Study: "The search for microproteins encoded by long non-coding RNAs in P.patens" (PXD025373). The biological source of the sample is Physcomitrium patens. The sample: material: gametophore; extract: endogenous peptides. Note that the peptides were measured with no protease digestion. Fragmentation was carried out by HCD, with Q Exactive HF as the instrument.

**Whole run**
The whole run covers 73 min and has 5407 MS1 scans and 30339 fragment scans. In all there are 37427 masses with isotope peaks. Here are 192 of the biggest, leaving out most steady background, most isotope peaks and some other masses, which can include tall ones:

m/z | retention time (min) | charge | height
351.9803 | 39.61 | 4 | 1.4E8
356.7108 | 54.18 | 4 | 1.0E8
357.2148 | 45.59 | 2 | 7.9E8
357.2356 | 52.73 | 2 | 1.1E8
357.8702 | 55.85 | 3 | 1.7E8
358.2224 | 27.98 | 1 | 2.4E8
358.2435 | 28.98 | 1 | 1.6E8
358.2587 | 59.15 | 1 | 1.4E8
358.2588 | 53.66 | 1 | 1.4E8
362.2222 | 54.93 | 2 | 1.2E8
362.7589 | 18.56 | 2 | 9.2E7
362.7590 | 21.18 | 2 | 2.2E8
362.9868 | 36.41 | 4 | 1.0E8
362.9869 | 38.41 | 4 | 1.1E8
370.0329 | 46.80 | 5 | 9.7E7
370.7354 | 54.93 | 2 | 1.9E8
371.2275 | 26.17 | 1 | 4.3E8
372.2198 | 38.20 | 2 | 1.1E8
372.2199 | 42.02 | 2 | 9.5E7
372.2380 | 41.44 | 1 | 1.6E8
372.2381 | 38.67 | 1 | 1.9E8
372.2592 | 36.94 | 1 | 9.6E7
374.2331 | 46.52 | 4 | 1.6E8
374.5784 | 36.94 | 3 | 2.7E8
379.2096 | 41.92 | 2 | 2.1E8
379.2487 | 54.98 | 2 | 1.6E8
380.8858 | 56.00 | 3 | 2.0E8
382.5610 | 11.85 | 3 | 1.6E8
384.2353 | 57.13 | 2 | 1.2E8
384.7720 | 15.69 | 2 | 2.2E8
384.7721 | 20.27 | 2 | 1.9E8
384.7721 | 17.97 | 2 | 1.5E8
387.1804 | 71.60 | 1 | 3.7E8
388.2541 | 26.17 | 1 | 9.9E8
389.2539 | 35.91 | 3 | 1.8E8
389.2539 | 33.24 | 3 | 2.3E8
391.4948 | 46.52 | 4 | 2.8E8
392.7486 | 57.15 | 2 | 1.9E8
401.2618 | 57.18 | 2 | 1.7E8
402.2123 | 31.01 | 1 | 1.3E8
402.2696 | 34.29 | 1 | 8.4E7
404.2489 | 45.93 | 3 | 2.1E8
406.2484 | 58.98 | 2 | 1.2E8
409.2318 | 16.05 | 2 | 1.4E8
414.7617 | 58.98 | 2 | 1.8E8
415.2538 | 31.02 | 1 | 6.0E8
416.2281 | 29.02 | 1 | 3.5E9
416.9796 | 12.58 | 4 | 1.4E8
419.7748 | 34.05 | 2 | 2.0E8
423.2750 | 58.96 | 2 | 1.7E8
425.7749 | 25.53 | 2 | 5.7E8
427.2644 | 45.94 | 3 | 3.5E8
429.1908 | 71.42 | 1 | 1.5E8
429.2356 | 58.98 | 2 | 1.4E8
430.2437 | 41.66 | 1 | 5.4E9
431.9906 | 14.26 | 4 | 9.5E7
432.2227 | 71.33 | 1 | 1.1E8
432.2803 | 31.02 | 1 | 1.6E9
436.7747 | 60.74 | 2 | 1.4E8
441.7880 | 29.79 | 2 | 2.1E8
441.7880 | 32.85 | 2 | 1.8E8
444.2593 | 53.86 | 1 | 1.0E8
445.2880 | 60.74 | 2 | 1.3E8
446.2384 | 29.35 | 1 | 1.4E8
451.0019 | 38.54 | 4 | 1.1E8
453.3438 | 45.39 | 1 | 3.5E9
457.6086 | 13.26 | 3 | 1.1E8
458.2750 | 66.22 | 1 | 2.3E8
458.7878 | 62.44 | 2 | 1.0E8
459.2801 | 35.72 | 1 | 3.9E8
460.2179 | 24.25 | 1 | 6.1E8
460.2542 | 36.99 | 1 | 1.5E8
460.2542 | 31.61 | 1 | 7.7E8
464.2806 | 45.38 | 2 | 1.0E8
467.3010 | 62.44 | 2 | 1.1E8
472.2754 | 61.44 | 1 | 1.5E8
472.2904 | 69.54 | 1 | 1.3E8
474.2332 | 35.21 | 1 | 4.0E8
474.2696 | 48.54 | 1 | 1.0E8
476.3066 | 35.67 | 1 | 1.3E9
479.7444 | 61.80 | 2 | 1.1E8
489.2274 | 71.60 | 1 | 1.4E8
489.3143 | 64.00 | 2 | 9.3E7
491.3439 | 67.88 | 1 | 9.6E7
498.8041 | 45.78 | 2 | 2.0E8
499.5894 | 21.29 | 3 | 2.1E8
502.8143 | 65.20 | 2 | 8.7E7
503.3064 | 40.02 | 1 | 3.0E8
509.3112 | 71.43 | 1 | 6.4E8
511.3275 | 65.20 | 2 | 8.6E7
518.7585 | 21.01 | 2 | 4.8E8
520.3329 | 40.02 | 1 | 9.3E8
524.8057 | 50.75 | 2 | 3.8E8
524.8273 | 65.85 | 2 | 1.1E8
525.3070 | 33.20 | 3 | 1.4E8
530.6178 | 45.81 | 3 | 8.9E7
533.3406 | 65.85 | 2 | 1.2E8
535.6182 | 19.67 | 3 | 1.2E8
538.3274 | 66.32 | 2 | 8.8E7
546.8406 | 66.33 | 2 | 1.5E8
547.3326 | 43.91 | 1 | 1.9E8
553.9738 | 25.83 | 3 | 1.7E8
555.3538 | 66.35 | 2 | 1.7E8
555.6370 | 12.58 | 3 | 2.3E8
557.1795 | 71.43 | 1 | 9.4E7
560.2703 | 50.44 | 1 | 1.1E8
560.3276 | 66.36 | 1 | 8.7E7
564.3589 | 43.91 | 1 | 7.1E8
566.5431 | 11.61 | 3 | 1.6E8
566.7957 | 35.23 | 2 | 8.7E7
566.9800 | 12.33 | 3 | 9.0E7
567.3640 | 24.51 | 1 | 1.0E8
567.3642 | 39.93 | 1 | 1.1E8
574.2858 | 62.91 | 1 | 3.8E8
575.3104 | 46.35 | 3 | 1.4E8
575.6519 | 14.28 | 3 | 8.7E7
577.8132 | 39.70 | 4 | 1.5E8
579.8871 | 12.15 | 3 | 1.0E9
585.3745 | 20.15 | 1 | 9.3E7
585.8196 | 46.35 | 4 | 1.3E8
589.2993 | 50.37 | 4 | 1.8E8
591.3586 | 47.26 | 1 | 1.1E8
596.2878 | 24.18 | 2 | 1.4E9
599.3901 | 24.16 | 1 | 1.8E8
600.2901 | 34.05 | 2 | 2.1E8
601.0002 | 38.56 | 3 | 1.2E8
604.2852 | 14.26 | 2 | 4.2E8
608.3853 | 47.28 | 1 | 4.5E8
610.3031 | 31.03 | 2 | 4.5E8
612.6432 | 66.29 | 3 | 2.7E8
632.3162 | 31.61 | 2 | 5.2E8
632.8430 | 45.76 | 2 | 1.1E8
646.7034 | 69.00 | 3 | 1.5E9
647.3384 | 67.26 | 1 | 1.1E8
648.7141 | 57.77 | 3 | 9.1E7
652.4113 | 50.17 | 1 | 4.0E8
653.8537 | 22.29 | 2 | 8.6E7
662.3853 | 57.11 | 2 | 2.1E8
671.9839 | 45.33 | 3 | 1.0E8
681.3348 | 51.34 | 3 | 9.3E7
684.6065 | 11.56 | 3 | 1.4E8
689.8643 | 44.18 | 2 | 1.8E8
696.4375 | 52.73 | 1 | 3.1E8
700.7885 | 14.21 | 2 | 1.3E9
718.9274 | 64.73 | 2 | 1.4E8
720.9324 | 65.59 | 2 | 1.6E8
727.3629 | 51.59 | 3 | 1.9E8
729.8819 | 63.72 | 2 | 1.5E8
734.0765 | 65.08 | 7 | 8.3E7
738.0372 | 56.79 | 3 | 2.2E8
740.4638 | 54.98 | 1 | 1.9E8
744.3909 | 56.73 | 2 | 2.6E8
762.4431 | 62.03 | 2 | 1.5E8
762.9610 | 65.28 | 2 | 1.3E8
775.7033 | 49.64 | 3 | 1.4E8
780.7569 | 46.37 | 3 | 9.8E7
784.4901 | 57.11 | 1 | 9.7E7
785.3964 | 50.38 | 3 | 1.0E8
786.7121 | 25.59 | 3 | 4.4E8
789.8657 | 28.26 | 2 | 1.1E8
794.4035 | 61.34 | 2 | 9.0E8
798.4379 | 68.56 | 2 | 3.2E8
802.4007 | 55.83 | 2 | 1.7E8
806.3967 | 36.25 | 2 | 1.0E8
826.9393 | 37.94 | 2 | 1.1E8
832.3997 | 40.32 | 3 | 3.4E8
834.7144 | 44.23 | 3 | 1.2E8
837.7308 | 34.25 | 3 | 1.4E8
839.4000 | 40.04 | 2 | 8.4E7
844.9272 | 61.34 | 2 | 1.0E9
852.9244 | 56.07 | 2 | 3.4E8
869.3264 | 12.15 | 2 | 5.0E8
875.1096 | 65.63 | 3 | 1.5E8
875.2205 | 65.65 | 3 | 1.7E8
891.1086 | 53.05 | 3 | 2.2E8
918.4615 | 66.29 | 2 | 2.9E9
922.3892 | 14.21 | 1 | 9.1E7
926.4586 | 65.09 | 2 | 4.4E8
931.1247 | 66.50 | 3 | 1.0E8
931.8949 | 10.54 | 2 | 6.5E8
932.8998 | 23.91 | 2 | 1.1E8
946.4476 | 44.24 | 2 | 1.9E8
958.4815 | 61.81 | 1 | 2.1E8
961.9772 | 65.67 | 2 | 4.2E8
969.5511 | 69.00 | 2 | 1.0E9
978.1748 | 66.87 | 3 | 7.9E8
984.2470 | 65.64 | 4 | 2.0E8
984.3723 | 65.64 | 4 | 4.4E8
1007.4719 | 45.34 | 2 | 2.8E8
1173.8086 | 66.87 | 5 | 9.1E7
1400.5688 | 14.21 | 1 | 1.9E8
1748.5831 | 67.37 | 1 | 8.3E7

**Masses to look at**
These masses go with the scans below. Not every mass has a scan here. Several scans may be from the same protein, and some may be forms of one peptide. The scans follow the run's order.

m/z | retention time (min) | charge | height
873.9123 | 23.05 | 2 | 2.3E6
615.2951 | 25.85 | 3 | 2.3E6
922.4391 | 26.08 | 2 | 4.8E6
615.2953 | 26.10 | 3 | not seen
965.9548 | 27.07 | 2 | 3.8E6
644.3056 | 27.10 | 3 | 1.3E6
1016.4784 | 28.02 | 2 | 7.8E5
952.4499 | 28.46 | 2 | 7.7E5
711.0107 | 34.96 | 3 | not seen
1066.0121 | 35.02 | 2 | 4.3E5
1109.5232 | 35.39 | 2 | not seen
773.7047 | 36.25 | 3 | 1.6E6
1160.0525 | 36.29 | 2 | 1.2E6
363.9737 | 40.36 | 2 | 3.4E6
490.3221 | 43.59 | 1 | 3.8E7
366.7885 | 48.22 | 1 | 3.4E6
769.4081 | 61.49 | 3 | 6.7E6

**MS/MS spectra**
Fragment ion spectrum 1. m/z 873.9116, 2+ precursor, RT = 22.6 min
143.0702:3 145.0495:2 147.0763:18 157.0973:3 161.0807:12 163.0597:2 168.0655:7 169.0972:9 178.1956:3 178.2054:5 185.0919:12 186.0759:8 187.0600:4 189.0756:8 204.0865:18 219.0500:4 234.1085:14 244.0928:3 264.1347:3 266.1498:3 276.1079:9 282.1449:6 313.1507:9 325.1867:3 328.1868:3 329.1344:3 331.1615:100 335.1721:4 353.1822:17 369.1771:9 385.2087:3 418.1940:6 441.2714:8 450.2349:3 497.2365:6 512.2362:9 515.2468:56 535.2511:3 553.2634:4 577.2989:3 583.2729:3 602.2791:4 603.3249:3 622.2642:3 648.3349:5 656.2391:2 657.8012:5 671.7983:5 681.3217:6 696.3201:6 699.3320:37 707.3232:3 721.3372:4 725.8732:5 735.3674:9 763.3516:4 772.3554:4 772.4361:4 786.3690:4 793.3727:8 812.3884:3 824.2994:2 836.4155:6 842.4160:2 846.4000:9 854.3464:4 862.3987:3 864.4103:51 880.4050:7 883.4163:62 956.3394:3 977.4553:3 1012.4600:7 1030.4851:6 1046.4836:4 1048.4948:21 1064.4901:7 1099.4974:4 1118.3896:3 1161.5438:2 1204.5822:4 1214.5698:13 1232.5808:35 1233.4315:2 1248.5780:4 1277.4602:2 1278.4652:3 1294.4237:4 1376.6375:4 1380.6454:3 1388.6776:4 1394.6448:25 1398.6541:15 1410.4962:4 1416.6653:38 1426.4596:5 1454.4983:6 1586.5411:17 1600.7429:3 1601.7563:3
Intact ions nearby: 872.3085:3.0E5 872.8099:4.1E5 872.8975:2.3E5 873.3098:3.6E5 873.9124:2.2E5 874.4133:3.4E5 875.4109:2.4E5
Possible peptides:
- APPSPPTSEPSPSPSPSQ (firm)
Peak assignments: 147.0763: y1+; 157.0973: int PS-CO; 169.0972: b2+; 185.0919: int PS; 234.1085: y2+; 264.1347: int PPS-H2O; 266.1498: b3+; 282.1449: int PPS; 313.1507: y3-H2O+; 325.1867: a4+; 331.1615: y3+; 335.1721: b4-H2O+; 353.1822: b4+; 369.1771: int PSPS; 418.1940: y4+; 450.2349: b5+; 497.2365: y5-H2O+; 512.2362: int PPTSE; 515.2468: y5+; 553.2634: int PSPSPS; 577.2989: int PPSPPT; 602.2791: y6+; 648.3349: b7+; 681.3217: y7-H2O+; 699.3320: y7+; 735.3674: b8+; 786.3690: y8+; 836.4155: a9+; 846.4000: b9-H2O+; 864.4103: b9+; 883.4163: y9+; 1012.4600: y10+; 1030.4851: b11-H2O+; 1048.4948: b11+; 1099.4974: y11+; 1204.5822: a13+; 1214.5698: b13-H2O+; 1232.5808: b13+; 1376.6375: y14-H2O+; 1388.6776: a15+; 1394.6448: y14+; 1398.6541: b15-H2O+; 1416.6653: b15+; 1600.7429: b17+; 1601.7563: b17+ iso1

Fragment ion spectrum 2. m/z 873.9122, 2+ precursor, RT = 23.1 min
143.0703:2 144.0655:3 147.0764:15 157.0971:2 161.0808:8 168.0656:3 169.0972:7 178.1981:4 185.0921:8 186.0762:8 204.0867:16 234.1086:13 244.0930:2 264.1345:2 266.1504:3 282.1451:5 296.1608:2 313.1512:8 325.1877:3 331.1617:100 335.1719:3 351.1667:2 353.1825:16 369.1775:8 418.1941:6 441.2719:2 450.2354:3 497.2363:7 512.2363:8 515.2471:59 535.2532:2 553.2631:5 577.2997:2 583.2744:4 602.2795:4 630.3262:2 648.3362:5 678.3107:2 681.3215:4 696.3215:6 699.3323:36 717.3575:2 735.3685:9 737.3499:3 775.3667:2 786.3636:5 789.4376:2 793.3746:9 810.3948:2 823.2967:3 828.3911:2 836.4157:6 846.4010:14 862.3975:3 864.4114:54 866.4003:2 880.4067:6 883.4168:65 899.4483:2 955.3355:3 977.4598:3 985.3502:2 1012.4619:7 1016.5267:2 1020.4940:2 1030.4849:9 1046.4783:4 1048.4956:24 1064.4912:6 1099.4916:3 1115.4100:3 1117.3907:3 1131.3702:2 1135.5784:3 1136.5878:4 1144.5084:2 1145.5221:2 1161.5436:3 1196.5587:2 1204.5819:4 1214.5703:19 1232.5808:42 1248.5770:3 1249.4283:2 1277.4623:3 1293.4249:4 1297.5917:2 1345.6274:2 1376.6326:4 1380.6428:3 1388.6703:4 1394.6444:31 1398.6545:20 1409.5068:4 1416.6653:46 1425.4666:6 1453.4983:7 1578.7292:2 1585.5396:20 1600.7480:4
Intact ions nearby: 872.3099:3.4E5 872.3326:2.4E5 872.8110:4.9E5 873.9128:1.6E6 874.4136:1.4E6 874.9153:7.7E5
Same precursor as scan 1. Shared peaks include that scan's y5+, y6+, y7+, y8+, y9+, y10+, y11+ and y14+.
Possible peptides:
- APPSPPTSEPSPSPSPSQ (firm)
Peak assignments: 147.0764: y1+; 157.0971: int PS-CO; 169.0972: b2+; 185.0921: int PS; 234.1086: y2+; 264.1345: int PPS-H2O; 266.1504: b3+; 282.1451: int PPS; 296.1608: int PPT; 313.1512: y3-H2O+; 325.1877: a4+; 331.1617: y3+; 335.1719: b4-H2O+; 353.1825: b4+; 369.1775: int PSPS; 418.1941: y4+; 450.2354: b5+; 497.2363: y5-H2O+; 512.2363: int PPTSE; 515.2471: y5+; 553.2631: int PSPSPS; 577.2997: int PPSPPT; 602.2795: y6+; 630.3262: b7-H2O+; 648.3362: b7+; 681.3215: y7-H2O+; 699.3323: y7+; 717.3575: b8-H2O+; 735.3685: b8+; 786.3636: y8+; 836.4157: a9+; 846.4010: b9-H2O+; 864.4114: b9+; 883.4168: y9+; 1012.4619: y10+; 1020.4940: a11+; 1030.4849: b11-H2O+; 1048.4956: b11+; 1099.4916: y11+; 1204.5819: a13+; 1214.5703: b13-H2O+; 1232.5808: b13+; 1297.5917: y13+; 1376.6326: y14-H2O+; 1388.6703: a15+; 1394.6444: y14+; 1398.6545: b15-H2O+; 1416.6653: b15+; 1578.7292: y16+; 1600.7480: b17+

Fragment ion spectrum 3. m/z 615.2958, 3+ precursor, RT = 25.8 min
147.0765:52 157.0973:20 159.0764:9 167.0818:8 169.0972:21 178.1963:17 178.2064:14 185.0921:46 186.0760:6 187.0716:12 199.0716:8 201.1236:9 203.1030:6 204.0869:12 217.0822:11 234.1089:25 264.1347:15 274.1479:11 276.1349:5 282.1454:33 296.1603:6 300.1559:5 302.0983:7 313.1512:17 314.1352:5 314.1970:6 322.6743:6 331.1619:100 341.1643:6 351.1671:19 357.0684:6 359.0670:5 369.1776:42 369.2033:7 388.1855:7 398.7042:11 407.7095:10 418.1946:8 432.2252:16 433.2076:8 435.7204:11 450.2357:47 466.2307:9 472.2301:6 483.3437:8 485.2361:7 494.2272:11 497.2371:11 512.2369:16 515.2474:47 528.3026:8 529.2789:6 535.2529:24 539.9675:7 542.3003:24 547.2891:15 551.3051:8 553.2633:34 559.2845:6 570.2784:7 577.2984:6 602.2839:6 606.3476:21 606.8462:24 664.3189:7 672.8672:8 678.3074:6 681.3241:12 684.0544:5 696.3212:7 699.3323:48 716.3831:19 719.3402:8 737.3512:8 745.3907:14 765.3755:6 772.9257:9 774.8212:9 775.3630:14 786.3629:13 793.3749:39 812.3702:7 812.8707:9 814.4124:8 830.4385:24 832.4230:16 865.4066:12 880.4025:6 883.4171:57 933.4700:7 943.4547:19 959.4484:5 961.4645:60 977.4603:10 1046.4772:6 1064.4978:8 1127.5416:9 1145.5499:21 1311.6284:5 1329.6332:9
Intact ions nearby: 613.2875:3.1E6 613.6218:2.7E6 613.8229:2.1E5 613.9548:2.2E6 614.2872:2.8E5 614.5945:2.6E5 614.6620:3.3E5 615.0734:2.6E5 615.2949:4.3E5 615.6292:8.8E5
Against scan 2, this peptide measures about 97.06 Da heavier. Shared peaks include that scan's y2+, y3+, y4+, y5+, y6+, y7+, y8+ and y9+. Shifted by that mass: scan 2's b4+ to 450.2357 (b5+ here), b5+ to 547.2891 (b6+ here), b7+ to 745.3907 (b8+ here), b8+ to 832.4230 (b9+ here), b9+ to 961.4645 (b10+ here).
Possible peptides:
- PAPPSPPTSEPSPSPSPSQ (firm)
Peak assignments: 147.0765: y1+; 157.0973: int PS-CO; 167.0818: int PS-H2O; 169.0972: b2+; 185.0921: int PS; 217.0822: y2-NH3+; 234.1089: y2+; 264.1347: int PPS-H2O; 282.1454: int PPS; 296.1603: int PPT; 313.1512: y3-H2O+; 314.1352: y3-NH3+; 331.1619: y3+; 369.1776: int PSPS; 418.1946: y4+; 432.2252: b5-H2O+; 450.2357: b5+; 466.2307: int PSPSP; 497.2371: y5-H2O+; 512.2369: int PPTSE; 515.2474: y5+; 529.2789: b6-H2O+; 547.2891: b6+; 553.2633: int PSPSPS; 577.2984: int PPSPPT; 602.2839: y6+; 681.3241: y7-H2O+; 699.3323: y7+; 745.3907: b8+; 786.3629: y8+; 814.4124: b9-H2O+; 832.4230: b9+; 865.4066: y9-H2O+; 883.4171: y9+; 933.4700: a10+; 943.4547: b10-H2O+; 961.4645: b10+; 1127.5416: b12-H2O+; 1145.5499: b12+; 1311.6284: b14-H2O+; 1329.6332: b14+

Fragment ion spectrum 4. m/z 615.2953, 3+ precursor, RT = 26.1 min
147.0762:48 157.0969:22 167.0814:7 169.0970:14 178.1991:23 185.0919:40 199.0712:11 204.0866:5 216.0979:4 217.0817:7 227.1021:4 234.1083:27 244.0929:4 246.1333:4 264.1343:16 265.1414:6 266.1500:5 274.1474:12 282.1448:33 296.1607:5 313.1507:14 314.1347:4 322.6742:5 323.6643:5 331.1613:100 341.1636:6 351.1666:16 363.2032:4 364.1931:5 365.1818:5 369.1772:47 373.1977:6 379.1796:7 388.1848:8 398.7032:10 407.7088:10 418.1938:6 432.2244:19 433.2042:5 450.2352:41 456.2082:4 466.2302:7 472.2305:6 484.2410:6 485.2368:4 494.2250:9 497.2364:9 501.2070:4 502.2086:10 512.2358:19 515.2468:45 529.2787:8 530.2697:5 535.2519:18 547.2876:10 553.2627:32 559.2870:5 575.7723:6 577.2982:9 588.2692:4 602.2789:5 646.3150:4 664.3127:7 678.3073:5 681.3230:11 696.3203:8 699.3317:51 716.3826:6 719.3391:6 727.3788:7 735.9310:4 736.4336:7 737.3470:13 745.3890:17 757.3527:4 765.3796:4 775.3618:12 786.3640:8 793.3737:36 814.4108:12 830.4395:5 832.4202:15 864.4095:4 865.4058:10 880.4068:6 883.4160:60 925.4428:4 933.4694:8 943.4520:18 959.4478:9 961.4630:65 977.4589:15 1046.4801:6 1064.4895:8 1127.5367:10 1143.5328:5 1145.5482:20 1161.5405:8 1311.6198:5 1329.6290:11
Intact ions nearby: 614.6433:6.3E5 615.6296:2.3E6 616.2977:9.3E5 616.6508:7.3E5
Same precursor as scan 3 and at about the same time. Shared peaks include scan 3's y2+, y3+, y4+, y5+, y6+, y7+, y8+ and y9+.
Possible peptides:
- PAPPSPPTSEPSPSPSPSQ (firm)
Peak assignments: 147.0762: y1+; 157.0969: int PS-CO; 167.0814: int PS-H2O; 169.0970: b2+; 185.0919: int PS; 216.0979: y2-H2O+; 217.0817: y2-NH3+; 227.1021: int EP; 234.1083: y2+; 264.1343: int PPS-H2O; 266.1500: b3+; 282.1448: int PPS; 296.1607: int PPT; 313.1507: y3-H2O+; 314.1347: y3-NH3+; 331.1613: y3+; 363.2032: b4+; 369.1772: int PSPS; 418.1938: y4+; 432.2244: b5-H2O+; 450.2352: b5+; 466.2302: int PSPSP; 497.2364: y5-H2O+; 512.2358: int PPTSE; 515.2468: y5+; 529.2787: b6-H2O+; 547.2876: b6+; 553.2627: int PSPSPS; 577.2982: int PPSPPT; 602.2789: y6+; 681.3230: y7-H2O+; 699.3317: y7+; 727.3788: b8-H2O+; 745.3890: b8+; 786.3640: y8+; 814.4108: b9-H2O+; 832.4202: b9+; 865.4058: y9-H2O+; 883.4160: y9+; 933.4694: a10+; 943.4520: b10-H2O+; 961.4630: b10+; 1127.5367: b12-H2O+; 1145.5482: b12+; 1311.6198: b14-H2O+; 1329.6290: b14+

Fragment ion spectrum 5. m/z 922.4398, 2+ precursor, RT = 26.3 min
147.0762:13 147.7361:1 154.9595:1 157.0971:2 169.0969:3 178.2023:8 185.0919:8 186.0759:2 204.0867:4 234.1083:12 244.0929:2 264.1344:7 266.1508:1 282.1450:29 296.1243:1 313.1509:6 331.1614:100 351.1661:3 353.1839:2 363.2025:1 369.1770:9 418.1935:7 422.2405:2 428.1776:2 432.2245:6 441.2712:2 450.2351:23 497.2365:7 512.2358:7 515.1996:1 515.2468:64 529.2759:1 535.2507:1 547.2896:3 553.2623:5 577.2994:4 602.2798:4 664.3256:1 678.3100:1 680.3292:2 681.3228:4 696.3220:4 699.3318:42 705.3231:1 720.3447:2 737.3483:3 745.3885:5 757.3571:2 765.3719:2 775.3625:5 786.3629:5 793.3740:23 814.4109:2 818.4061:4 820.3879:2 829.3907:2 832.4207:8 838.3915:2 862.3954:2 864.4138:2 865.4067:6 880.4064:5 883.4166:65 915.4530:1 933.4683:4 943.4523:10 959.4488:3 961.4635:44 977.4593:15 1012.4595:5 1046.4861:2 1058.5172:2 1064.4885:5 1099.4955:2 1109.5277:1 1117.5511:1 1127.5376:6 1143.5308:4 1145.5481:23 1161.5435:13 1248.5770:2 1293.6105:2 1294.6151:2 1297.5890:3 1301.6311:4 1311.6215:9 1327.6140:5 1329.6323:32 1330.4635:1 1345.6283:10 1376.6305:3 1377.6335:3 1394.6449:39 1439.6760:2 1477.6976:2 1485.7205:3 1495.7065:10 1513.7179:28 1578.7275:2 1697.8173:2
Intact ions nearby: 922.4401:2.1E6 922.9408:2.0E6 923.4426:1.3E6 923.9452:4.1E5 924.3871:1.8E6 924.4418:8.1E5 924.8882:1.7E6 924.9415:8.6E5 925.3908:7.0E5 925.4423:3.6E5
The same neutral mass as scan 3, at another charge and at about the same time. The peaks in common include scan 3's y2+, y3+, y4+, y5+, y6+, y7+, y8+ and y9+.
Possible peptides:
- PAPPSPPTSEPSPSPSPSQ (firm)
Peak assignments: 147.0762: y1+; 157.0971: int PS-CO; 169.0969: b2+; 185.0919: int PS; 234.1083: y2+; 264.1344: int PPS-H2O; 266.1508: b3+; 282.1450: int PPS; 313.1509: y3-H2O+; 331.1614: y3+; 353.1839: int APPS; 363.2025: b4+; 369.1770: int PSPS; 418.1935: y4+; 422.2405: a5+; 432.2245: b5-H2O+; 450.2351: b5+; 497.2365: y5-H2O+; 512.2358: int PPTSE; 515.2468: y5+; 529.2759: b6-H2O+; 547.2896: b6+; 553.2623: int PSPSPS; 577.2994: int PPSPPT; 602.2798: y6+; 681.3228: y7-H2O+; 699.3318: y7+; 745.3885: b8+; 786.3629: y8+; 814.4109: b9-H2O+; 832.4207: b9+; 865.4067: y9-H2O+; 883.4166: y9+; 933.4683: a10+; 943.4523: b10-H2O+; 961.4635: b10+; 1012.4595: y10+; 1058.5172: b11+; 1099.4955: y11+; 1117.5511: a12+; 1127.5376: b12-H2O+; 1145.5481: b12+; 1297.5890: y13+; 1301.6311: a14+; 1311.6215: b14-H2O+; 1329.6323: b14+; 1376.6305: y14-H2O+; 1377.6335: y14-H2O+ iso1; 1394.6449: y14+; 1485.7205: a16+; 1495.7065: b16-H2O+; 1513.7179: b16+; 1578.7275: y16+; 1697.8173: b18+

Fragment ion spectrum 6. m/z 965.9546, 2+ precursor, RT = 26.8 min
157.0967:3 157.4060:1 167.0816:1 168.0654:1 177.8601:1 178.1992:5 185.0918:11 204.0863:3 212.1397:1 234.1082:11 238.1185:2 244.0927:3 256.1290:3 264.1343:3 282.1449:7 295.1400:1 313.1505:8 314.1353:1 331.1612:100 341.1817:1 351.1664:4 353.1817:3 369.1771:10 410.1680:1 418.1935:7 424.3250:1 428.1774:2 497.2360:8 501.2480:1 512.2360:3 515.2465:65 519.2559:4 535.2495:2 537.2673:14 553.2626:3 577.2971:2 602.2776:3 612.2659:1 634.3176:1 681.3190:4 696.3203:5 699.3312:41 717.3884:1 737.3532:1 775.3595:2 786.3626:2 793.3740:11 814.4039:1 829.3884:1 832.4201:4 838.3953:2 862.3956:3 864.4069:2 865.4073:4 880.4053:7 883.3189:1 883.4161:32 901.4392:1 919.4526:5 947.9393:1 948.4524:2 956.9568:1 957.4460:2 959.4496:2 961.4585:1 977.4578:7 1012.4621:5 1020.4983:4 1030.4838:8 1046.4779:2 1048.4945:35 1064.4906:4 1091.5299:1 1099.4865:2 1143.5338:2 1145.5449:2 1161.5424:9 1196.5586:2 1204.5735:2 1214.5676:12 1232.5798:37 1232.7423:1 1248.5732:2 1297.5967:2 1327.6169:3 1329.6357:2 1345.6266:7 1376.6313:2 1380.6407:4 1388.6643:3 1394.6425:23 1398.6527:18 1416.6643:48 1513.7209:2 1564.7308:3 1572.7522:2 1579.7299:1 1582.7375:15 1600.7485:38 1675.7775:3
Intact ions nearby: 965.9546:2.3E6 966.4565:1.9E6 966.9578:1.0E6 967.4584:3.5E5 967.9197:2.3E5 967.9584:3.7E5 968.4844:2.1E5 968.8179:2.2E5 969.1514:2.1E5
Compared with scan 3, the neutral mass is about 87.03 Da heavier. Recurring here: scan 3's y2+, y3+, y4+, y5+, y6+, y7+, y8+ and y9+. Moved by the same mass: that scan's b2+ to 256.1290 (b3+ here), b5+ to 537.2673 (b6+ here), b6+ to 634.3176 (b7+ here), b8+ to 832.4201 (b9+ here), b9+ to 919.4526 (b10+ here).
Possible peptides:
- SPAPPSPPTSEPSPSPSPSQ (firm)
Peak assignments: 157.0967: a2+; 167.0816: b2-H2O+; 185.0918: b2+; 234.1082: y2+; 238.1185: b3-H2O+; 256.1290: b3+; 264.1343: int PPS-H2O; 282.1449: int PPS; 313.1505: y3-H2O+; 314.1353: y3-NH3+; 331.1612: y3+; 353.1817: b4+; 369.1771: int PSPS; 418.1935: y4+; 497.2360: y5-H2O+; 512.2360: int PPTSE; 515.2465: y5+; 519.2559: b6-H2O+; 537.2673: b6+; 553.2626: int PSPSPS; 577.2971: int PPSPPT; 602.2776: y6+; 634.3176: b7+; 681.3190: y7-H2O+; 699.3312: y7+; 786.3626: y8+; 814.4039: b9-H2O+; 832.4201: b9+; 865.4073: y9-H2O+; 883.4161: y9+; 901.4392: b10-H2O+; 919.4526: b10+; 956.9568: parent-H2O++; 957.4460: parent-NH3++; 1012.4621: y10+; 1020.4983: a11+; 1030.4838: b11-H2O+; 1048.4945: b11+; 1099.4865: y11+; 1145.5449: b12+; 1214.5676: b13-H2O+; 1232.5798: b13+; 1297.5967: y13+; 1329.6357: b14+; 1376.6313: y14-H2O+; 1388.6643: a15+; 1394.6425: y14+; 1398.6527: b15-H2O+; 1416.6643: b15+; 1513.7209: b16+; 1572.7522: a17+; 1582.7375: b17-H2O+; 1600.7485: b17+; 1675.7775: y17+

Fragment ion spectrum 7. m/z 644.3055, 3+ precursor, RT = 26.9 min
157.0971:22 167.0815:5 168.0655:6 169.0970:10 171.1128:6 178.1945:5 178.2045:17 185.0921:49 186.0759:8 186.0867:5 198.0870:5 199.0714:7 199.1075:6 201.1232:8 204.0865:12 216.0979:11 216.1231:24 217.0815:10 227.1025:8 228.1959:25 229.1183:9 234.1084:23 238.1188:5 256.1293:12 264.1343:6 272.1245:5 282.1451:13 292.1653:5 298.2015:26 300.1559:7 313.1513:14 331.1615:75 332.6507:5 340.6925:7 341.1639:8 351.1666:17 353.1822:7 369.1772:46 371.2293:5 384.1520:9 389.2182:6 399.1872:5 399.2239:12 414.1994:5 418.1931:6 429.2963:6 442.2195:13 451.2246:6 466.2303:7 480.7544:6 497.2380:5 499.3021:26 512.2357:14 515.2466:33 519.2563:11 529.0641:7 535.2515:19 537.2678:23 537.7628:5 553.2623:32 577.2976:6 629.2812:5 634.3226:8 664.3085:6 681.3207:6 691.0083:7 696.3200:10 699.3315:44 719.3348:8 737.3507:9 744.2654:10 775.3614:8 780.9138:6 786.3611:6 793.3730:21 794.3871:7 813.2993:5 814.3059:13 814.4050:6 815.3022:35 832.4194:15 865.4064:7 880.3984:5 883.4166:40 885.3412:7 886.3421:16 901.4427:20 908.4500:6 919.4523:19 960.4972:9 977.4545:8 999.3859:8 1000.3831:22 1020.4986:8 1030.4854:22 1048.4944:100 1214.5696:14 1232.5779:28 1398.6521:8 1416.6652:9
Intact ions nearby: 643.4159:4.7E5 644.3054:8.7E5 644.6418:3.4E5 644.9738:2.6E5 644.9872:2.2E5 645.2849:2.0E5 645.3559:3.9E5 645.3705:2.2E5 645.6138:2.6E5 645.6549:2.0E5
Same neutral mass as scan 6, in a different charge state and at about the same time. Shared peaks include scan 6's b15+, y2+, y3+, y4+, y5+, y7+, y8+ and y9+.
Possible peptides:
- SPAPPSPPTSEPSPSPSPSQ (firm)
Peak assignments: 157.0971: a2+; 167.0815: b2-H2O+; 169.0970: int PA; 171.1128: int PT-CO; 185.0921: b2+; 199.1075: int PT; 216.0979: y2-H2O+; 217.0815: y2-NH3+; 227.1025: int EP; 234.1084: y2+; 238.1188: b3-H2O+; 256.1293: b3+; 264.1343: int PPS-H2O; 272.1245: int SPS; 282.1451: int PPS; 313.1513: y3-H2O+; 331.1615: y3+; 353.1822: b4+; 369.1772: int PSPS; 418.1931: y4+; 466.2303: int PSPSP; 497.2380: y5-H2O+; 512.2357: int PPTSE; 515.2466: y5+; 519.2563: b6-H2O+; 537.2678: b6+; 553.2623: int PSPSPS; 577.2976: int PPSPPT; 634.3226: b7+; 681.3207: y7-H2O+; 699.3315: y7+; 786.3611: y8+; 814.4050: b9-H2O+; 832.4194: b9+; 865.4064: y9-H2O+; 883.4166: y9+; 901.4427: b10-H2O+; 919.4523: b10+; 1020.4986: a11+; 1030.4854: b11-H2O+; 1048.4944: b11+; 1214.5696: b13-H2O+; 1232.5779: b13+; 1398.6521: b15-H2O+; 1416.6652: b15+

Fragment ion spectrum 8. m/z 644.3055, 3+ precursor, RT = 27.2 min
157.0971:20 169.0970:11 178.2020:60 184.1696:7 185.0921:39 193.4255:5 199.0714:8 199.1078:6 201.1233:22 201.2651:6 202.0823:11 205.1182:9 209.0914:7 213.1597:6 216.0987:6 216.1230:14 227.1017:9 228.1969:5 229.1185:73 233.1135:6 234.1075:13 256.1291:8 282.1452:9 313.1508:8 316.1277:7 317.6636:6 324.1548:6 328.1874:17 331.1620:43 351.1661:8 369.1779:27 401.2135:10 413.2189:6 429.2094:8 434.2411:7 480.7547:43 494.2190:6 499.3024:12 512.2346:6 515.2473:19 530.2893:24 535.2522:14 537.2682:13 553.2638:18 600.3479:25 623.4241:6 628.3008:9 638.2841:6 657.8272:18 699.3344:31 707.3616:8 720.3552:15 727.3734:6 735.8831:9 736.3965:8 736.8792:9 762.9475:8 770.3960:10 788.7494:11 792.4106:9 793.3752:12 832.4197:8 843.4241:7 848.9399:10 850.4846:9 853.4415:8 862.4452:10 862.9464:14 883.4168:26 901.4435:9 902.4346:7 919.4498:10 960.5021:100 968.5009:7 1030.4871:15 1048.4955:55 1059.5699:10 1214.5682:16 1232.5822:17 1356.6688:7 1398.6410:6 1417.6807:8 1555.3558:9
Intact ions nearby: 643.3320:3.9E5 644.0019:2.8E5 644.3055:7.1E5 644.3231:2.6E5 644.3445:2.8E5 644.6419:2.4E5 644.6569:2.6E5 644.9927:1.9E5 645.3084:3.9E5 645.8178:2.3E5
Same precursor as scan 7 and at about the same time. The peaks in common include that scan's b10+, b11+, b13+, y2+, y3+, y5+, y7+ and y9+.
Possible peptides:
- SPAPPSPPTSEPSPSPSPSQ (firm)
Peak assignments: 157.0971: a2+; 185.0921: b2+; 216.0987: y2-H2O+; 234.1075: y2+; 256.1291: b3+; 282.1452: int PPS; 313.1508: y3-H2O+; 331.1620: y3+; 369.1779: int PSPS; 512.2346: int PPTSE; 515.2473: y5+; 537.2682: b6+; 553.2638: int PSPSPS; 699.3344: y7+; 832.4197: b9+; 883.4168: y9+; 901.4435: b10-H2O+; 919.4498: b10+; 1030.4871: b11-H2O+; 1048.4955: b11+; 1214.5682: b13-H2O+; 1232.5822: b13+

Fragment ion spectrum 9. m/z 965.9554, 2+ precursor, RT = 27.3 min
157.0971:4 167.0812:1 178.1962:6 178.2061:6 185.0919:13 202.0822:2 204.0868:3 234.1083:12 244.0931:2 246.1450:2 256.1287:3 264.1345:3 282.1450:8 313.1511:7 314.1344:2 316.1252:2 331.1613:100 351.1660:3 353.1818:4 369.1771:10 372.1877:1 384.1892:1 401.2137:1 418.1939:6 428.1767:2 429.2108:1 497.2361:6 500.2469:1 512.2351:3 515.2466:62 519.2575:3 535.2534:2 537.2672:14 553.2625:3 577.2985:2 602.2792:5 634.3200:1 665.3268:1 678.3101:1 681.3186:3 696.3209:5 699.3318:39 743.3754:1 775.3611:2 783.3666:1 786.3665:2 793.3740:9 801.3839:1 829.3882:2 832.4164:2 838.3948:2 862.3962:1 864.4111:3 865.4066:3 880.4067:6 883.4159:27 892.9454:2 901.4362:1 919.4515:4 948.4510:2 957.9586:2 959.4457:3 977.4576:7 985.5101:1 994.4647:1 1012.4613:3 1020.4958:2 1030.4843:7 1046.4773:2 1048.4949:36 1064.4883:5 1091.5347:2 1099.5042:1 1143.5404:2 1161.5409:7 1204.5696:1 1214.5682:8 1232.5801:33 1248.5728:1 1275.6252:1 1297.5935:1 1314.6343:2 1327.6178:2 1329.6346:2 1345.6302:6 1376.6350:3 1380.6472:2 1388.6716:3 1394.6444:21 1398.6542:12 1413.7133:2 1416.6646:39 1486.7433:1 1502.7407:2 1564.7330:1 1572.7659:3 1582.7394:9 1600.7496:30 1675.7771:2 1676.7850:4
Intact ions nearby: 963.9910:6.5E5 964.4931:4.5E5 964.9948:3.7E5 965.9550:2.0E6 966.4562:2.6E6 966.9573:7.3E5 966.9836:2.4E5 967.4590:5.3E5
Same neutral mass as scan 7, at another charge and at about the same time. Recurring here: scan 7's b15+, y2+, y3+, y4+, y5+, y7+, y8+ and y9+.
Possible peptides:
- SPAPPSPPTSEPSPSPSPSQ (firm)
Peak assignments: 157.0971: a2+; 167.0812: b2-H2O+; 185.0919: b2+; 234.1083: y2+; 256.1287: b3+; 264.1345: int PPS-H2O; 282.1450: int PPS; 313.1511: y3-H2O+; 314.1344: y3-NH3+; 331.1613: y3+; 353.1818: b4+; 369.1771: int PSPS; 418.1939: y4+; 497.2361: y5-H2O+; 512.2351: int PPTSE; 515.2466: y5+; 519.2575: b6-H2O+; 537.2672: b6+; 553.2625: int PSPSPS; 577.2985: int PPSPPT; 602.2792: y6+; 634.3200: b7+; 681.3186: y7-H2O+; 699.3318: y7+; 786.3665: y8+; 832.4164: b9+; 865.4066: y9-H2O+; 883.4159: y9+; 901.4362: b10-H2O+; 919.4515: b10+; 1012.4613: y10+; 1020.4958: a11+; 1030.4843: b11-H2O+; 1048.4949: b11+; 1214.5682: b13-H2O+; 1232.5801: b13+; 1297.5935: y13+; 1329.6346: b14+; 1376.6350: y14-H2O+; 1388.6716: a15+; 1394.6444: y14+; 1398.6542: b15-H2O+; 1416.6646: b15+; 1582.7394: b17-H2O+; 1600.7496: b17+; 1675.7771: y17+; 1676.7850: y17+ iso1
Probable co-eluting peptide: SNNIASGVKSNAGNVASNVQ, charge 2, m/z 965.98; its peaks: 202.0822: b2+; 246.1450: y2+; 316.1252: b3+; 429.2108: b4+; 500.2469: b5+; 1314.6343: b14+; 1413.7133: b15+

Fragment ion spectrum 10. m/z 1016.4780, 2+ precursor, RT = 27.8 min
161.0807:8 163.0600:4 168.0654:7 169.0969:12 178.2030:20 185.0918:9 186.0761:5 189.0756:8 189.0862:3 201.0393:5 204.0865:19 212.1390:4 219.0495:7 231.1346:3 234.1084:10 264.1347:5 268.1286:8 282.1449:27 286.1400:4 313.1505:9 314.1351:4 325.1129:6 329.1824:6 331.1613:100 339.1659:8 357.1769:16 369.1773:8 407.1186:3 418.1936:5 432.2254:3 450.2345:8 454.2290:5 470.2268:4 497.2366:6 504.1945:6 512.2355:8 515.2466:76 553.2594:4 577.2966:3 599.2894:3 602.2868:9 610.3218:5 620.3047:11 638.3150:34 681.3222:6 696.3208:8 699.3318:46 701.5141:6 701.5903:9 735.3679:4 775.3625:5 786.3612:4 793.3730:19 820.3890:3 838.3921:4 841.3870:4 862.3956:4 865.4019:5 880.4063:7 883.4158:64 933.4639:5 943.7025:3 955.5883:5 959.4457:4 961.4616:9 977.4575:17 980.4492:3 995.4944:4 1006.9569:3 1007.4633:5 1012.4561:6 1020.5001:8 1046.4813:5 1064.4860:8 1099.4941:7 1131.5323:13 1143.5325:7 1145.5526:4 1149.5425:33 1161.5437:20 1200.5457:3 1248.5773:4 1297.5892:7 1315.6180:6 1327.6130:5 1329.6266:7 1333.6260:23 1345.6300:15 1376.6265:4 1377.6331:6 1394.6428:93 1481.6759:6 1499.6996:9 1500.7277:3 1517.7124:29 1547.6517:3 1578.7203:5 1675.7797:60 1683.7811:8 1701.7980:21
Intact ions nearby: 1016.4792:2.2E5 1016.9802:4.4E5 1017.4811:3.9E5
Compared with scan 9, this peptide measures about 101.05 Da heavier. The peaks in common include that scan's y5+, y7+, y8+, y9+, y10+, y13+, y14+ and y17+. Shifted by that mass: scan 9's b2+ to 286.1400 (b3+ here), b3+ to 357.1769 (b4+ here), b4+ to 454.2290 (b5+ here), b6+ to 638.3150 (b7+ here), b7+ to 735.3679 (b8+ here).
Possible peptides:
- TSPAPPSPPTSEPSPSPSPSQ (firm)
Peak assignments: 169.0969: int PA; 185.0918: int SP; 189.0862: b2+; 234.1084: y2+; 264.1347: int PPS-H2O; 268.1286: b3-H2O+; 282.1449: int PPS; 286.1400: b3+; 313.1505: y3-H2O+; 314.1351: y3-NH3+; 329.1824: a4+; 331.1613: y3+; 339.1659: b4-H2O+; 357.1769: b4+; 369.1773: int PSPS; 418.1936: y4+; 450.2345: int PAPPS; 454.2290: b5+; 497.2366: y5-H2O+; 512.2355: int PPTSE; 515.2466: y5+; 553.2594: int PSPSPS; 577.2966: int PPSPPT; 610.3218: a7+; 620.3047: b7-H2O+; 638.3150: b7+; 681.3222: y7-H2O+; 699.3318: y7+; 735.3679: b8+; 786.3612: y8+; 865.4019: y9-H2O+; 883.4158: y9+; 933.4639: b10+; 1012.4561: y10+; 1020.5001: b11+; 1099.4941: y11+; 1131.5323: b12-H2O+; 1149.5425: b12+; 1200.5457: y12+; 1297.5892: y13+; 1315.6180: b14-H2O+; 1333.6260: b14+; 1376.6265: y14-H2O+; 1377.6331: y14-H2O+ iso1; 1394.6428: y14+; 1481.6759: y15+; 1499.6996: b16-H2O+; 1517.7124: b16+; 1578.7203: y16+; 1675.7797: y17+; 1683.7811: b18-H2O+; 1701.7980: b18+

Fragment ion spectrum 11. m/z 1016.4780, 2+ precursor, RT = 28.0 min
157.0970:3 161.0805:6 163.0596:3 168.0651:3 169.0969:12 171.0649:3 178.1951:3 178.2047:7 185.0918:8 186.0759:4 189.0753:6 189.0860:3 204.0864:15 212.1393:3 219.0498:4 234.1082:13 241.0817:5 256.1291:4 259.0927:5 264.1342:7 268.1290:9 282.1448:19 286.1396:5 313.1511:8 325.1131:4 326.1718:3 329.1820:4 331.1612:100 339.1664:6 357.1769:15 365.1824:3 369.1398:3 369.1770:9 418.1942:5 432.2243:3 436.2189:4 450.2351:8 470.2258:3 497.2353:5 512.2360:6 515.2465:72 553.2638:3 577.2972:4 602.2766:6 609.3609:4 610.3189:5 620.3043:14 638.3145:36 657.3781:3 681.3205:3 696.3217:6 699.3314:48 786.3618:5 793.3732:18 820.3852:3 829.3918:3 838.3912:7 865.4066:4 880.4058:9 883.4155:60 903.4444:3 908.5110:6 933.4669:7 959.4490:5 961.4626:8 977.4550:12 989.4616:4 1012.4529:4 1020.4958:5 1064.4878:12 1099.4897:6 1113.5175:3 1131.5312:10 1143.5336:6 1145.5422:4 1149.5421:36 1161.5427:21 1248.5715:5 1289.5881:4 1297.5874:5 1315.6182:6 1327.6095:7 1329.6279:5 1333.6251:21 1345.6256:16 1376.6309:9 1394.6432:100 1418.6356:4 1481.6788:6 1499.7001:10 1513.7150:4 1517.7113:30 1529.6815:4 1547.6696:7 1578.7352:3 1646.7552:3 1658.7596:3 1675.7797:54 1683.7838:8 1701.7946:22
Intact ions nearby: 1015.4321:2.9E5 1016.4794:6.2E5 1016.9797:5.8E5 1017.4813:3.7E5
The same precursor as scan 10 and at about the same time. Shared peaks include that scan's y9+, y10+, y11+, y13+, y14+, y15+, y16+ and y17+.
Possible peptides:
- TSPAPPSPPTSEPSPSPSPSQ (firm)
Peak assignments: 157.0970: int SP-CO; 169.0969: int PA; 185.0918: int SP; 189.0860: b2+; 234.1082: y2+; 256.1291: int SPA; 264.1342: int PPS-H2O; 268.1290: b3-H2O+; 282.1448: int PPS; 286.1396: b3+; 313.1511: y3-H2O+; 329.1820: a4+; 331.1612: y3+; 339.1664: b4-H2O+; 357.1769: b4+; 369.1770: int PSPS; 418.1942: y4+; 436.2189: b5-H2O+; 450.2351: int PAPPS; 497.2353: y5-H2O+; 512.2360: int PPTSE; 515.2465: y5+; 553.2638: int PSPSPS; 577.2972: int PPSPPT; 602.2766: y6+; 610.3189: a7+; 620.3043: b7-H2O+; 638.3145: b7+; 681.3205: y7-H2O+; 699.3314: y7+; 786.3618: y8+; 865.4066: y9-H2O+; 883.4155: y9+; 933.4669: b10+; 1012.4529: y10+; 1020.4958: b11+; 1099.4897: y11+; 1131.5312: b12-H2O+; 1149.5421: b12+; 1297.5874: y13+; 1315.6182: b14-H2O+; 1333.6251: b14+; 1376.6309: y14-H2O+; 1394.6432: y14+; 1481.6788: y15+; 1499.7001: b16-H2O+; 1517.7113: b16+; 1578.7352: y16+; 1658.7596: y17-NH3+; 1675.7797: y17+; 1683.7838: b18-H2O+; 1701.7946: b18+

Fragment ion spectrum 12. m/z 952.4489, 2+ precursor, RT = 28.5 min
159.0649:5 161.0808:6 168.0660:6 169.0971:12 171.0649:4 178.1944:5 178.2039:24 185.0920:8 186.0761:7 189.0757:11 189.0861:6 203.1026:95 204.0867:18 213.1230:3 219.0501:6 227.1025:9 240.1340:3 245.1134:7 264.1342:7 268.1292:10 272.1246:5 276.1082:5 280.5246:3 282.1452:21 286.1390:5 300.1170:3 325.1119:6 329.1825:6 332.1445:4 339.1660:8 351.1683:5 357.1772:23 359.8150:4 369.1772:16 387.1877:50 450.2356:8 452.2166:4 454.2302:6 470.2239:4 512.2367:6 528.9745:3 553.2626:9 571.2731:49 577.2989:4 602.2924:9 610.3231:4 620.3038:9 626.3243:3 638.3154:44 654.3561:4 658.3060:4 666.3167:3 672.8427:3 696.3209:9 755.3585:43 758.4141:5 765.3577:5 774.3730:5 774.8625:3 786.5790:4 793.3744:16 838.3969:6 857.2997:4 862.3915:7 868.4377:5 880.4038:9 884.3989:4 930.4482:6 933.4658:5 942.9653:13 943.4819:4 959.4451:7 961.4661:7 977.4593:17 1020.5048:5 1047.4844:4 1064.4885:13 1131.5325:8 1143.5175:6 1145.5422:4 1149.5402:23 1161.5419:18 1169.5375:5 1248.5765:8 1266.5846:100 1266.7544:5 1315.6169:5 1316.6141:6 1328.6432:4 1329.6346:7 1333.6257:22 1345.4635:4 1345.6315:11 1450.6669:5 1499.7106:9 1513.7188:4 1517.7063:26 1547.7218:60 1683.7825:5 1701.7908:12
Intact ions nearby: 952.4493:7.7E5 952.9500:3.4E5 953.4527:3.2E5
Compared with scan 10, the neutral mass is about 128.06 Da lighter. Recurring here: that scan's b5+, b7+, b10+, b11+, b12+, b14+, b16+ and b18+. Shifted by that mass: that scan's y3+ to 203.1026 (y2+ here), y5+ to 387.1877 (y4+ here), y7+ to 571.2731 (y6+ here), y8+ to 658.3060 (y7+ here), y9+ to 755.3585 (y8+ here).
Possible peptides:
- TSPAPPSPPTSEPSPSPSPS (firm)
Peak assignments: 169.0971: int PA; 185.0920: y2-H2O+; 189.0861: b2+; 203.1026: y2+; 227.1025: int EP; 264.1342: int PPS-H2O; 268.1292: b3-H2O+; 272.1246: y3-H2O+; 282.1452: int PPS; 286.1390: b3+; 329.1825: a4+; 339.1660: b4-H2O+; 357.1772: b4+; 369.1772: y4-H2O+; 387.1877: y4+; 450.2356: int PAPPS; 454.2302: b5+; 512.2367: int PPTSE; 553.2626: y6-H2O+; 571.2731: y6+; 577.2989: int PPSPPT; 610.3231: a7+; 620.3038: b7-H2O+; 638.3154: b7+; 658.3060: y7+; 755.3585: y8+; 884.3989: y9+; 933.4658: b10+; 1020.5048: b11+; 1131.5325: b12-H2O+; 1149.5402: b12+; 1169.5375: y12+; 1248.5765: y13-H2O+; 1266.5846: y13+; 1315.6169: b14-H2O+; 1316.6141: b14-H2O+ iso1; 1333.6257: b14+; 1450.6669: y15+; 1499.7106: b16-H2O+; 1517.7063: b16+; 1547.7218: y16+; 1683.7825: b18-H2O+; 1701.7908: b18+

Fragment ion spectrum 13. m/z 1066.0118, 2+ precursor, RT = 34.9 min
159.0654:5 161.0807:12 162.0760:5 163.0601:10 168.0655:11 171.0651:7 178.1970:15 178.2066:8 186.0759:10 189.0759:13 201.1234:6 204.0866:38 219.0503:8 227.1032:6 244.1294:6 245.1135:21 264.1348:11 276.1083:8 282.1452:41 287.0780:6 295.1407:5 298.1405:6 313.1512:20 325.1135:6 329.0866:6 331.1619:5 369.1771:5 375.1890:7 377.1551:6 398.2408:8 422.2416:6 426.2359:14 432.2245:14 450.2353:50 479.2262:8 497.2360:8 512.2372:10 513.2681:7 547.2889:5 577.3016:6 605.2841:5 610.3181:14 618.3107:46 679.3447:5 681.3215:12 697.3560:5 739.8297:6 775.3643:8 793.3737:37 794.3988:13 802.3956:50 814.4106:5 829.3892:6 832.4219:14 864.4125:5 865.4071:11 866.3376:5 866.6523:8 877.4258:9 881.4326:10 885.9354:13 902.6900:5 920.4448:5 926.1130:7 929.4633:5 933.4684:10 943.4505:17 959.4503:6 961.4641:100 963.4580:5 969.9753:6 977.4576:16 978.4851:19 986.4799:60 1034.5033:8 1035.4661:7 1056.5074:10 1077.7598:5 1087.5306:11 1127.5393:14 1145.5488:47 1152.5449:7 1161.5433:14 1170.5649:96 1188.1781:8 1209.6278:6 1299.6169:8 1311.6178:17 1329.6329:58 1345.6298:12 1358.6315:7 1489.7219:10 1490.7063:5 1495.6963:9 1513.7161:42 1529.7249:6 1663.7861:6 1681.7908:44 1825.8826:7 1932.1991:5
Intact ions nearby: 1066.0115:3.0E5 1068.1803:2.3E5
Against scan 3, this peptide measures about 287.14 Da heavier. The peaks in common include scan 3's b5+, b6+, b9+, b10+, b12+ and b14+. Moved by the same mass: that scan's y3+ to 618.3107 (y6+ here), y5+ to 802.3956 (y8+ here), y7+ to 986.4799 (y10+ here), y9+ to 1170.5649 (y12+ here).
Possible peptides:
- PAPPSPPTSEPSPSPSPSQISS (good)
Peak assignments: 201.1234: int IS; 227.1032: int EP; 264.1348: int PPS-H2O; 282.1452: int PPS; 295.1407: int PSQ-H2O; 313.1512: int PSQ; 369.1771: int PSPS; 422.2416: a5+; 426.2359: int PSQI; 432.2245: b5-H2O+; 450.2353: b5+; 497.2360: int PSPSQ; 512.2372: int PPTSE; 513.2681: int PSQIS; 547.2889: b6+; 577.3016: int PPSPPT; 610.3181: int PSPSQI; 618.3107: y6+; 802.3956: y8+; 814.4106: b9-H2O+; 832.4219: b9+; 933.4684: a10+; 943.4505: b10-H2O+; 961.4641: b10+; 986.4799: y10+; 1127.5393: b12-H2O+; 1145.5488: b12+; 1152.5449: y12-H2O+; 1170.5649: y12+; 1299.6169: y13+; 1311.6178: b14-H2O+; 1329.6329: b14+; 1495.6963: b16-H2O+; 1513.7161: b16+; 1663.7861: y17-H2O+; 1681.7908: y17+

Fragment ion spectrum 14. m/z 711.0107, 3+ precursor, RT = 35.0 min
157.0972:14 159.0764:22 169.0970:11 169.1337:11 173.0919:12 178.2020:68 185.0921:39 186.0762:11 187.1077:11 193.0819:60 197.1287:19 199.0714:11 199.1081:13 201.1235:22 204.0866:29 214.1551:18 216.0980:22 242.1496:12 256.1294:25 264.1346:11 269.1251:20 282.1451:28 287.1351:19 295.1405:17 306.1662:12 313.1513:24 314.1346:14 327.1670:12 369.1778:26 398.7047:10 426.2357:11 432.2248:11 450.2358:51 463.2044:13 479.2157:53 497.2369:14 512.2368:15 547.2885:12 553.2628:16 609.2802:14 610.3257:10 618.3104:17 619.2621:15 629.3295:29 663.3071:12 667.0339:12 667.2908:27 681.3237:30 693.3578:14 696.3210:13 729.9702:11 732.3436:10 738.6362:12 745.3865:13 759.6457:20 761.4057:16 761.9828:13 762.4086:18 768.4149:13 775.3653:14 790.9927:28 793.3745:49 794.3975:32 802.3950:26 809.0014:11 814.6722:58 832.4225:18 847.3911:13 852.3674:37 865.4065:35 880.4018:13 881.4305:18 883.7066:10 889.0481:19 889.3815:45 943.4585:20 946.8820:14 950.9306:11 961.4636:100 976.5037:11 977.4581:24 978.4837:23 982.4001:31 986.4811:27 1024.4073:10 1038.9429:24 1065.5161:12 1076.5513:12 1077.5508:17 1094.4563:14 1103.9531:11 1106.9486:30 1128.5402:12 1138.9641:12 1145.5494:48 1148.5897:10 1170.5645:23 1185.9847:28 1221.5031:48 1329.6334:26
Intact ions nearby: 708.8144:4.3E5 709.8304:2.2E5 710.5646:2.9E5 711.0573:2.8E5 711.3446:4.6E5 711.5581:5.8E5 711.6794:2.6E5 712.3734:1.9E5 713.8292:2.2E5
Same neutral mass as scan 13, in a different charge state and at about the same time. The peaks in common include that scan's b9+, b10+, b12+, b14+, y6+, y8+, y10+ and y12+.
Possible peptides:
- PAPPSPPTSEPSPSPSPSQISS (firm)
Peak assignments: 169.0970: b2+; 193.0819: y2+; 264.1346: int PPS-H2O; 282.1451: int PPS; 295.1405: int PSQ-H2O; 306.1662: y3+; 313.1513: int PSQ; 314.1346: int SEP; 369.1778: int PSPS; 426.2357: int PSQI; 432.2248: b5-H2O+; 450.2358: b5+; 497.2369: int PSPSQ; 512.2368: int PPTSE; 547.2885: b6+; 553.2628: int PSPSPS; 618.3104: y6+; 745.3865: b8+; 802.3950: y8+; 832.4225: b9+; 943.4585: b10-H2O+; 961.4636: b10+; 986.4811: y10+; 1145.5494: b12+; 1170.5645: y12+; 1329.6334: b14+

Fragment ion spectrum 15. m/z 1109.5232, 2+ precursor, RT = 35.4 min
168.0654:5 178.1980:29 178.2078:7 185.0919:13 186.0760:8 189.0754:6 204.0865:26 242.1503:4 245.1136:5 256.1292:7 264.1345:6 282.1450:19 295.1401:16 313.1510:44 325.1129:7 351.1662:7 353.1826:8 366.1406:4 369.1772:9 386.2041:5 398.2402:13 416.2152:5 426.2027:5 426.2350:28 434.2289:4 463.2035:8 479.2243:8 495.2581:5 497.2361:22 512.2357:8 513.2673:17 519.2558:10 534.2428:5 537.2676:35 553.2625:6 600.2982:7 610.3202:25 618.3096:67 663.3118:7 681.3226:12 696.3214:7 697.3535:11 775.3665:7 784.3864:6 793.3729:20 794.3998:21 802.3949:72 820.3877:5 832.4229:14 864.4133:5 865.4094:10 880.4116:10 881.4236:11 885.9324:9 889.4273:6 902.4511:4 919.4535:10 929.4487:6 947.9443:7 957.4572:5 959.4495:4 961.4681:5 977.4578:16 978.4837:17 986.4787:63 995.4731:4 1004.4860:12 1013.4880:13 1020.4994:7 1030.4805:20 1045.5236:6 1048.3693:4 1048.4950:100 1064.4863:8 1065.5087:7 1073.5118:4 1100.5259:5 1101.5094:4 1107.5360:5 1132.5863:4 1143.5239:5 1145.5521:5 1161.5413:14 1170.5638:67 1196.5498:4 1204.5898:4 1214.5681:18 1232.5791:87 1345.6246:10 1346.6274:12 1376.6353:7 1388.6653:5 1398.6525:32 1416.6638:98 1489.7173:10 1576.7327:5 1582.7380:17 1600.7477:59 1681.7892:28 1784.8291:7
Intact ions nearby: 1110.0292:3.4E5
Compared with scan 14, this peptide measures about 87.02 Da heavier. Recurring here: that scan's y6+, y8+, y10+ and y12+. Shifted by that mass: that scan's b5+ to 537.2676 (b6+ here), b8+ to 832.4229 (b9+ here), b9+ to 919.4535 (b10+ here), b10+ to 1048.4950 (b11+ here), b12+ to 1232.5791 (b13+ here).
Possible peptides:
- SPAPPSPPTSEPSPSPSPSQISS (good)
Peak assignments: 185.0919: b2+; 242.1503: int QI; 256.1292: b3+; 264.1345: int PPS-H2O; 282.1450: int PPS; 295.1401: int PSQ-H2O; 313.1510: int PSQ; 353.1826: b4+; 369.1772: int PSPS; 416.2152: y4-H2O+; 426.2350: int PSQI; 434.2289: y4+; 497.2361: int PSPSQ; 512.2357: int PPTSE; 513.2673: int PSQIS; 519.2558: b6-H2O+; 537.2676: b6+; 553.2625: int PSPSPS; 600.2982: y6-H2O+; 610.3202: int PSPSQI; 618.3096: y6+; 784.3864: y8-H2O+; 802.3949: y8+; 832.4229: b9+; 889.4273: y9+; 919.4535: b10+; 986.4787: y10+; 1020.4994: a11+; 1030.4805: b11-H2O+; 1048.4950: b11+; 1073.5118: y11+; 1100.5259: parent-H2O++; 1145.5521: b12+; 1170.5638: y12+; 1204.5898: a13+; 1214.5681: b13-H2O+; 1232.5791: b13+; 1388.6653: a15+; 1398.6525: b15-H2O+; 1416.6638: b15+; 1582.7380: b17-H2O+; 1600.7477: b17+; 1681.7892: y17+; 1784.8291: b19+

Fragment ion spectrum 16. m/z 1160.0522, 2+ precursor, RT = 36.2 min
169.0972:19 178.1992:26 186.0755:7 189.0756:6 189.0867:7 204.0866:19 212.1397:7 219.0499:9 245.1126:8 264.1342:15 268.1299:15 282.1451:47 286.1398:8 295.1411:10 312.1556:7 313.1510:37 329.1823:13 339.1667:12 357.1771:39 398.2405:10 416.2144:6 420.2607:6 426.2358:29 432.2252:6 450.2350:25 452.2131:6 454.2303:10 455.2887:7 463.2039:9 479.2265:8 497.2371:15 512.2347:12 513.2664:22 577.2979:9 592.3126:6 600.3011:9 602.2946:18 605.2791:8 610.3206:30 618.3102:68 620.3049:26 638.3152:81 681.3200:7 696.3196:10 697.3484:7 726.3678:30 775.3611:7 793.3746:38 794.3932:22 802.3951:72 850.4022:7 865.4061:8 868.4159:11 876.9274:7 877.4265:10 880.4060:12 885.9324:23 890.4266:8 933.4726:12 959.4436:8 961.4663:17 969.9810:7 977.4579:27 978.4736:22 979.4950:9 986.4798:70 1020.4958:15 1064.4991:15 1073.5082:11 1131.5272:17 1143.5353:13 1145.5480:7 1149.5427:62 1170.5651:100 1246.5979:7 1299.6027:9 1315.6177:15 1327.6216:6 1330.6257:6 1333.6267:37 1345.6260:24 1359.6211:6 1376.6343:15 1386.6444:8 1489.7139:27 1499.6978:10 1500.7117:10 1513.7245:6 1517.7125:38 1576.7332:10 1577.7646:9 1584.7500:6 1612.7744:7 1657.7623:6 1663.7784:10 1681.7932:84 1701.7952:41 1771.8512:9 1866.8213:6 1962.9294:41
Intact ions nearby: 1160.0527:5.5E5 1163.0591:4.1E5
Against scan 15, the neutral mass is about 101.06 Da heavier. The peaks in common include that scan's y6+, y8+, y10+, y11+, y12+ and y17+. Moved by the same mass: that scan's b4+ to 454.2303 (b5+ here), b6+ to 638.3152 (b7+ here), b9+ to 933.4726 (b10+ here), b10+ to 1020.4958 (b11+ here), b11+ to 1149.5427 (b12+ here).
Possible peptides:
- TSPAPPSPPTSEPSPSPSPSQISS (firm)
Peak assignments: 169.0972: int PA; 189.0867: b2+; 264.1342: int PPS-H2O; 268.1299: b3-H2O+; 282.1451: int PPS; 286.1398: b3+; 295.1411: int PSQ-H2O; 313.1510: int PSQ; 329.1823: a4+; 339.1667: b4-H2O+; 357.1771: b4+; 416.2144: y4-H2O+; 426.2358: a5+; 450.2350: int PAPPS; 454.2303: b5+; 497.2371: int PSPSQ; 512.2347: int PPTSE; 513.2664: int PSQIS; 577.2979: int PPSPPT; 600.3011: y6-H2O+; 610.3206: a7+; 618.3102: y6+; 620.3049: b7-H2O+; 638.3152: b7+; 802.3951: y8+; 933.4726: b10+; 986.4798: y10+; 1020.4958: b11+; 1073.5082: y11+; 1131.5272: b12-H2O+; 1149.5427: b12+; 1170.5651: y12+; 1246.5979: b13+; 1299.6027: y13+; 1315.6177: b14-H2O+; 1333.6267: b14+; 1386.6444: y14+; 1489.7139: a16+; 1499.6978: b16-H2O+; 1500.7117: b16-H2O+ iso1; 1517.7125: b16+; 1584.7500: y16+; 1663.7784: y17-H2O+; 1681.7932: y17+; 1701.7952: b18+; 1962.9294: y20+

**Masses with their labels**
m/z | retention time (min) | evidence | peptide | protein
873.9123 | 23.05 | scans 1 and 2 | APPSPPTSEPSPSPSPSQ | Uncharacterized protein (A0A2K1L338)
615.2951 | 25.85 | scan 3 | PAPPSPPTSEPSPSPSPSQ | Uncharacterized protein (A0A2K1L338)
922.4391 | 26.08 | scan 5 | PAPPSPPTSEPSPSPSPSQ | Uncharacterized protein (A0A2K1L338)
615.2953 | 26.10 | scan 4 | PAPPSPPTSEPSPSPSPSQ | Uncharacterized protein (A0A2K1L338)
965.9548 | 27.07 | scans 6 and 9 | SPAPPSPPTSEPSPSPSPSQ | Uncharacterized protein (A0A2K1L338)
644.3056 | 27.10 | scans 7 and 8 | SPAPPSPPTSEPSPSPSPSQ | Uncharacterized protein (A0A2K1L338)
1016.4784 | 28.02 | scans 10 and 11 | TSPAPPSPPTSEPSPSPSPSQ | Uncharacterized protein (A0A2K1L338)
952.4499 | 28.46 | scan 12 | TSPAPPSPPTSEPSPSPSPS | Uncharacterized protein (A0A2K1L338)
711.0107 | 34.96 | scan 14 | PAPPSPPTSEPSPSPSPSQISS | Uncharacterized protein (A0A2K1L338)
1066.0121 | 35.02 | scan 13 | PAPPSPPTSEPSPSPSPSQISS | Uncharacterized protein (A0A2K1L338)
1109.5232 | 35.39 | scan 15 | SPAPPSPPTSEPSPSPSPSQISS | Uncharacterized protein (A0A2K1L338)
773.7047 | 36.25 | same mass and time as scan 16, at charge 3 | TSPAPPSPPTSEPSPSPSPSQISS | Uncharacterized protein (A0A2K1L338)
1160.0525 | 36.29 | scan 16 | TSPAPPSPPTSEPSPSPSPSQISS | Uncharacterized protein (A0A2K1L338)
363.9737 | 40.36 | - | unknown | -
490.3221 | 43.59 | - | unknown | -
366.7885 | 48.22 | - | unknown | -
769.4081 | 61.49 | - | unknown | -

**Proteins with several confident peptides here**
- Scans 1, 2, 3, 4, 5, 6, 7, 8, 9, 10, 11, 12, 13, 14, 15 and 16: 8 peptides of Uncharacterized protein (LOC112278943, A0A2K1L338). These scans cover residues 77-100 of its 196 residues.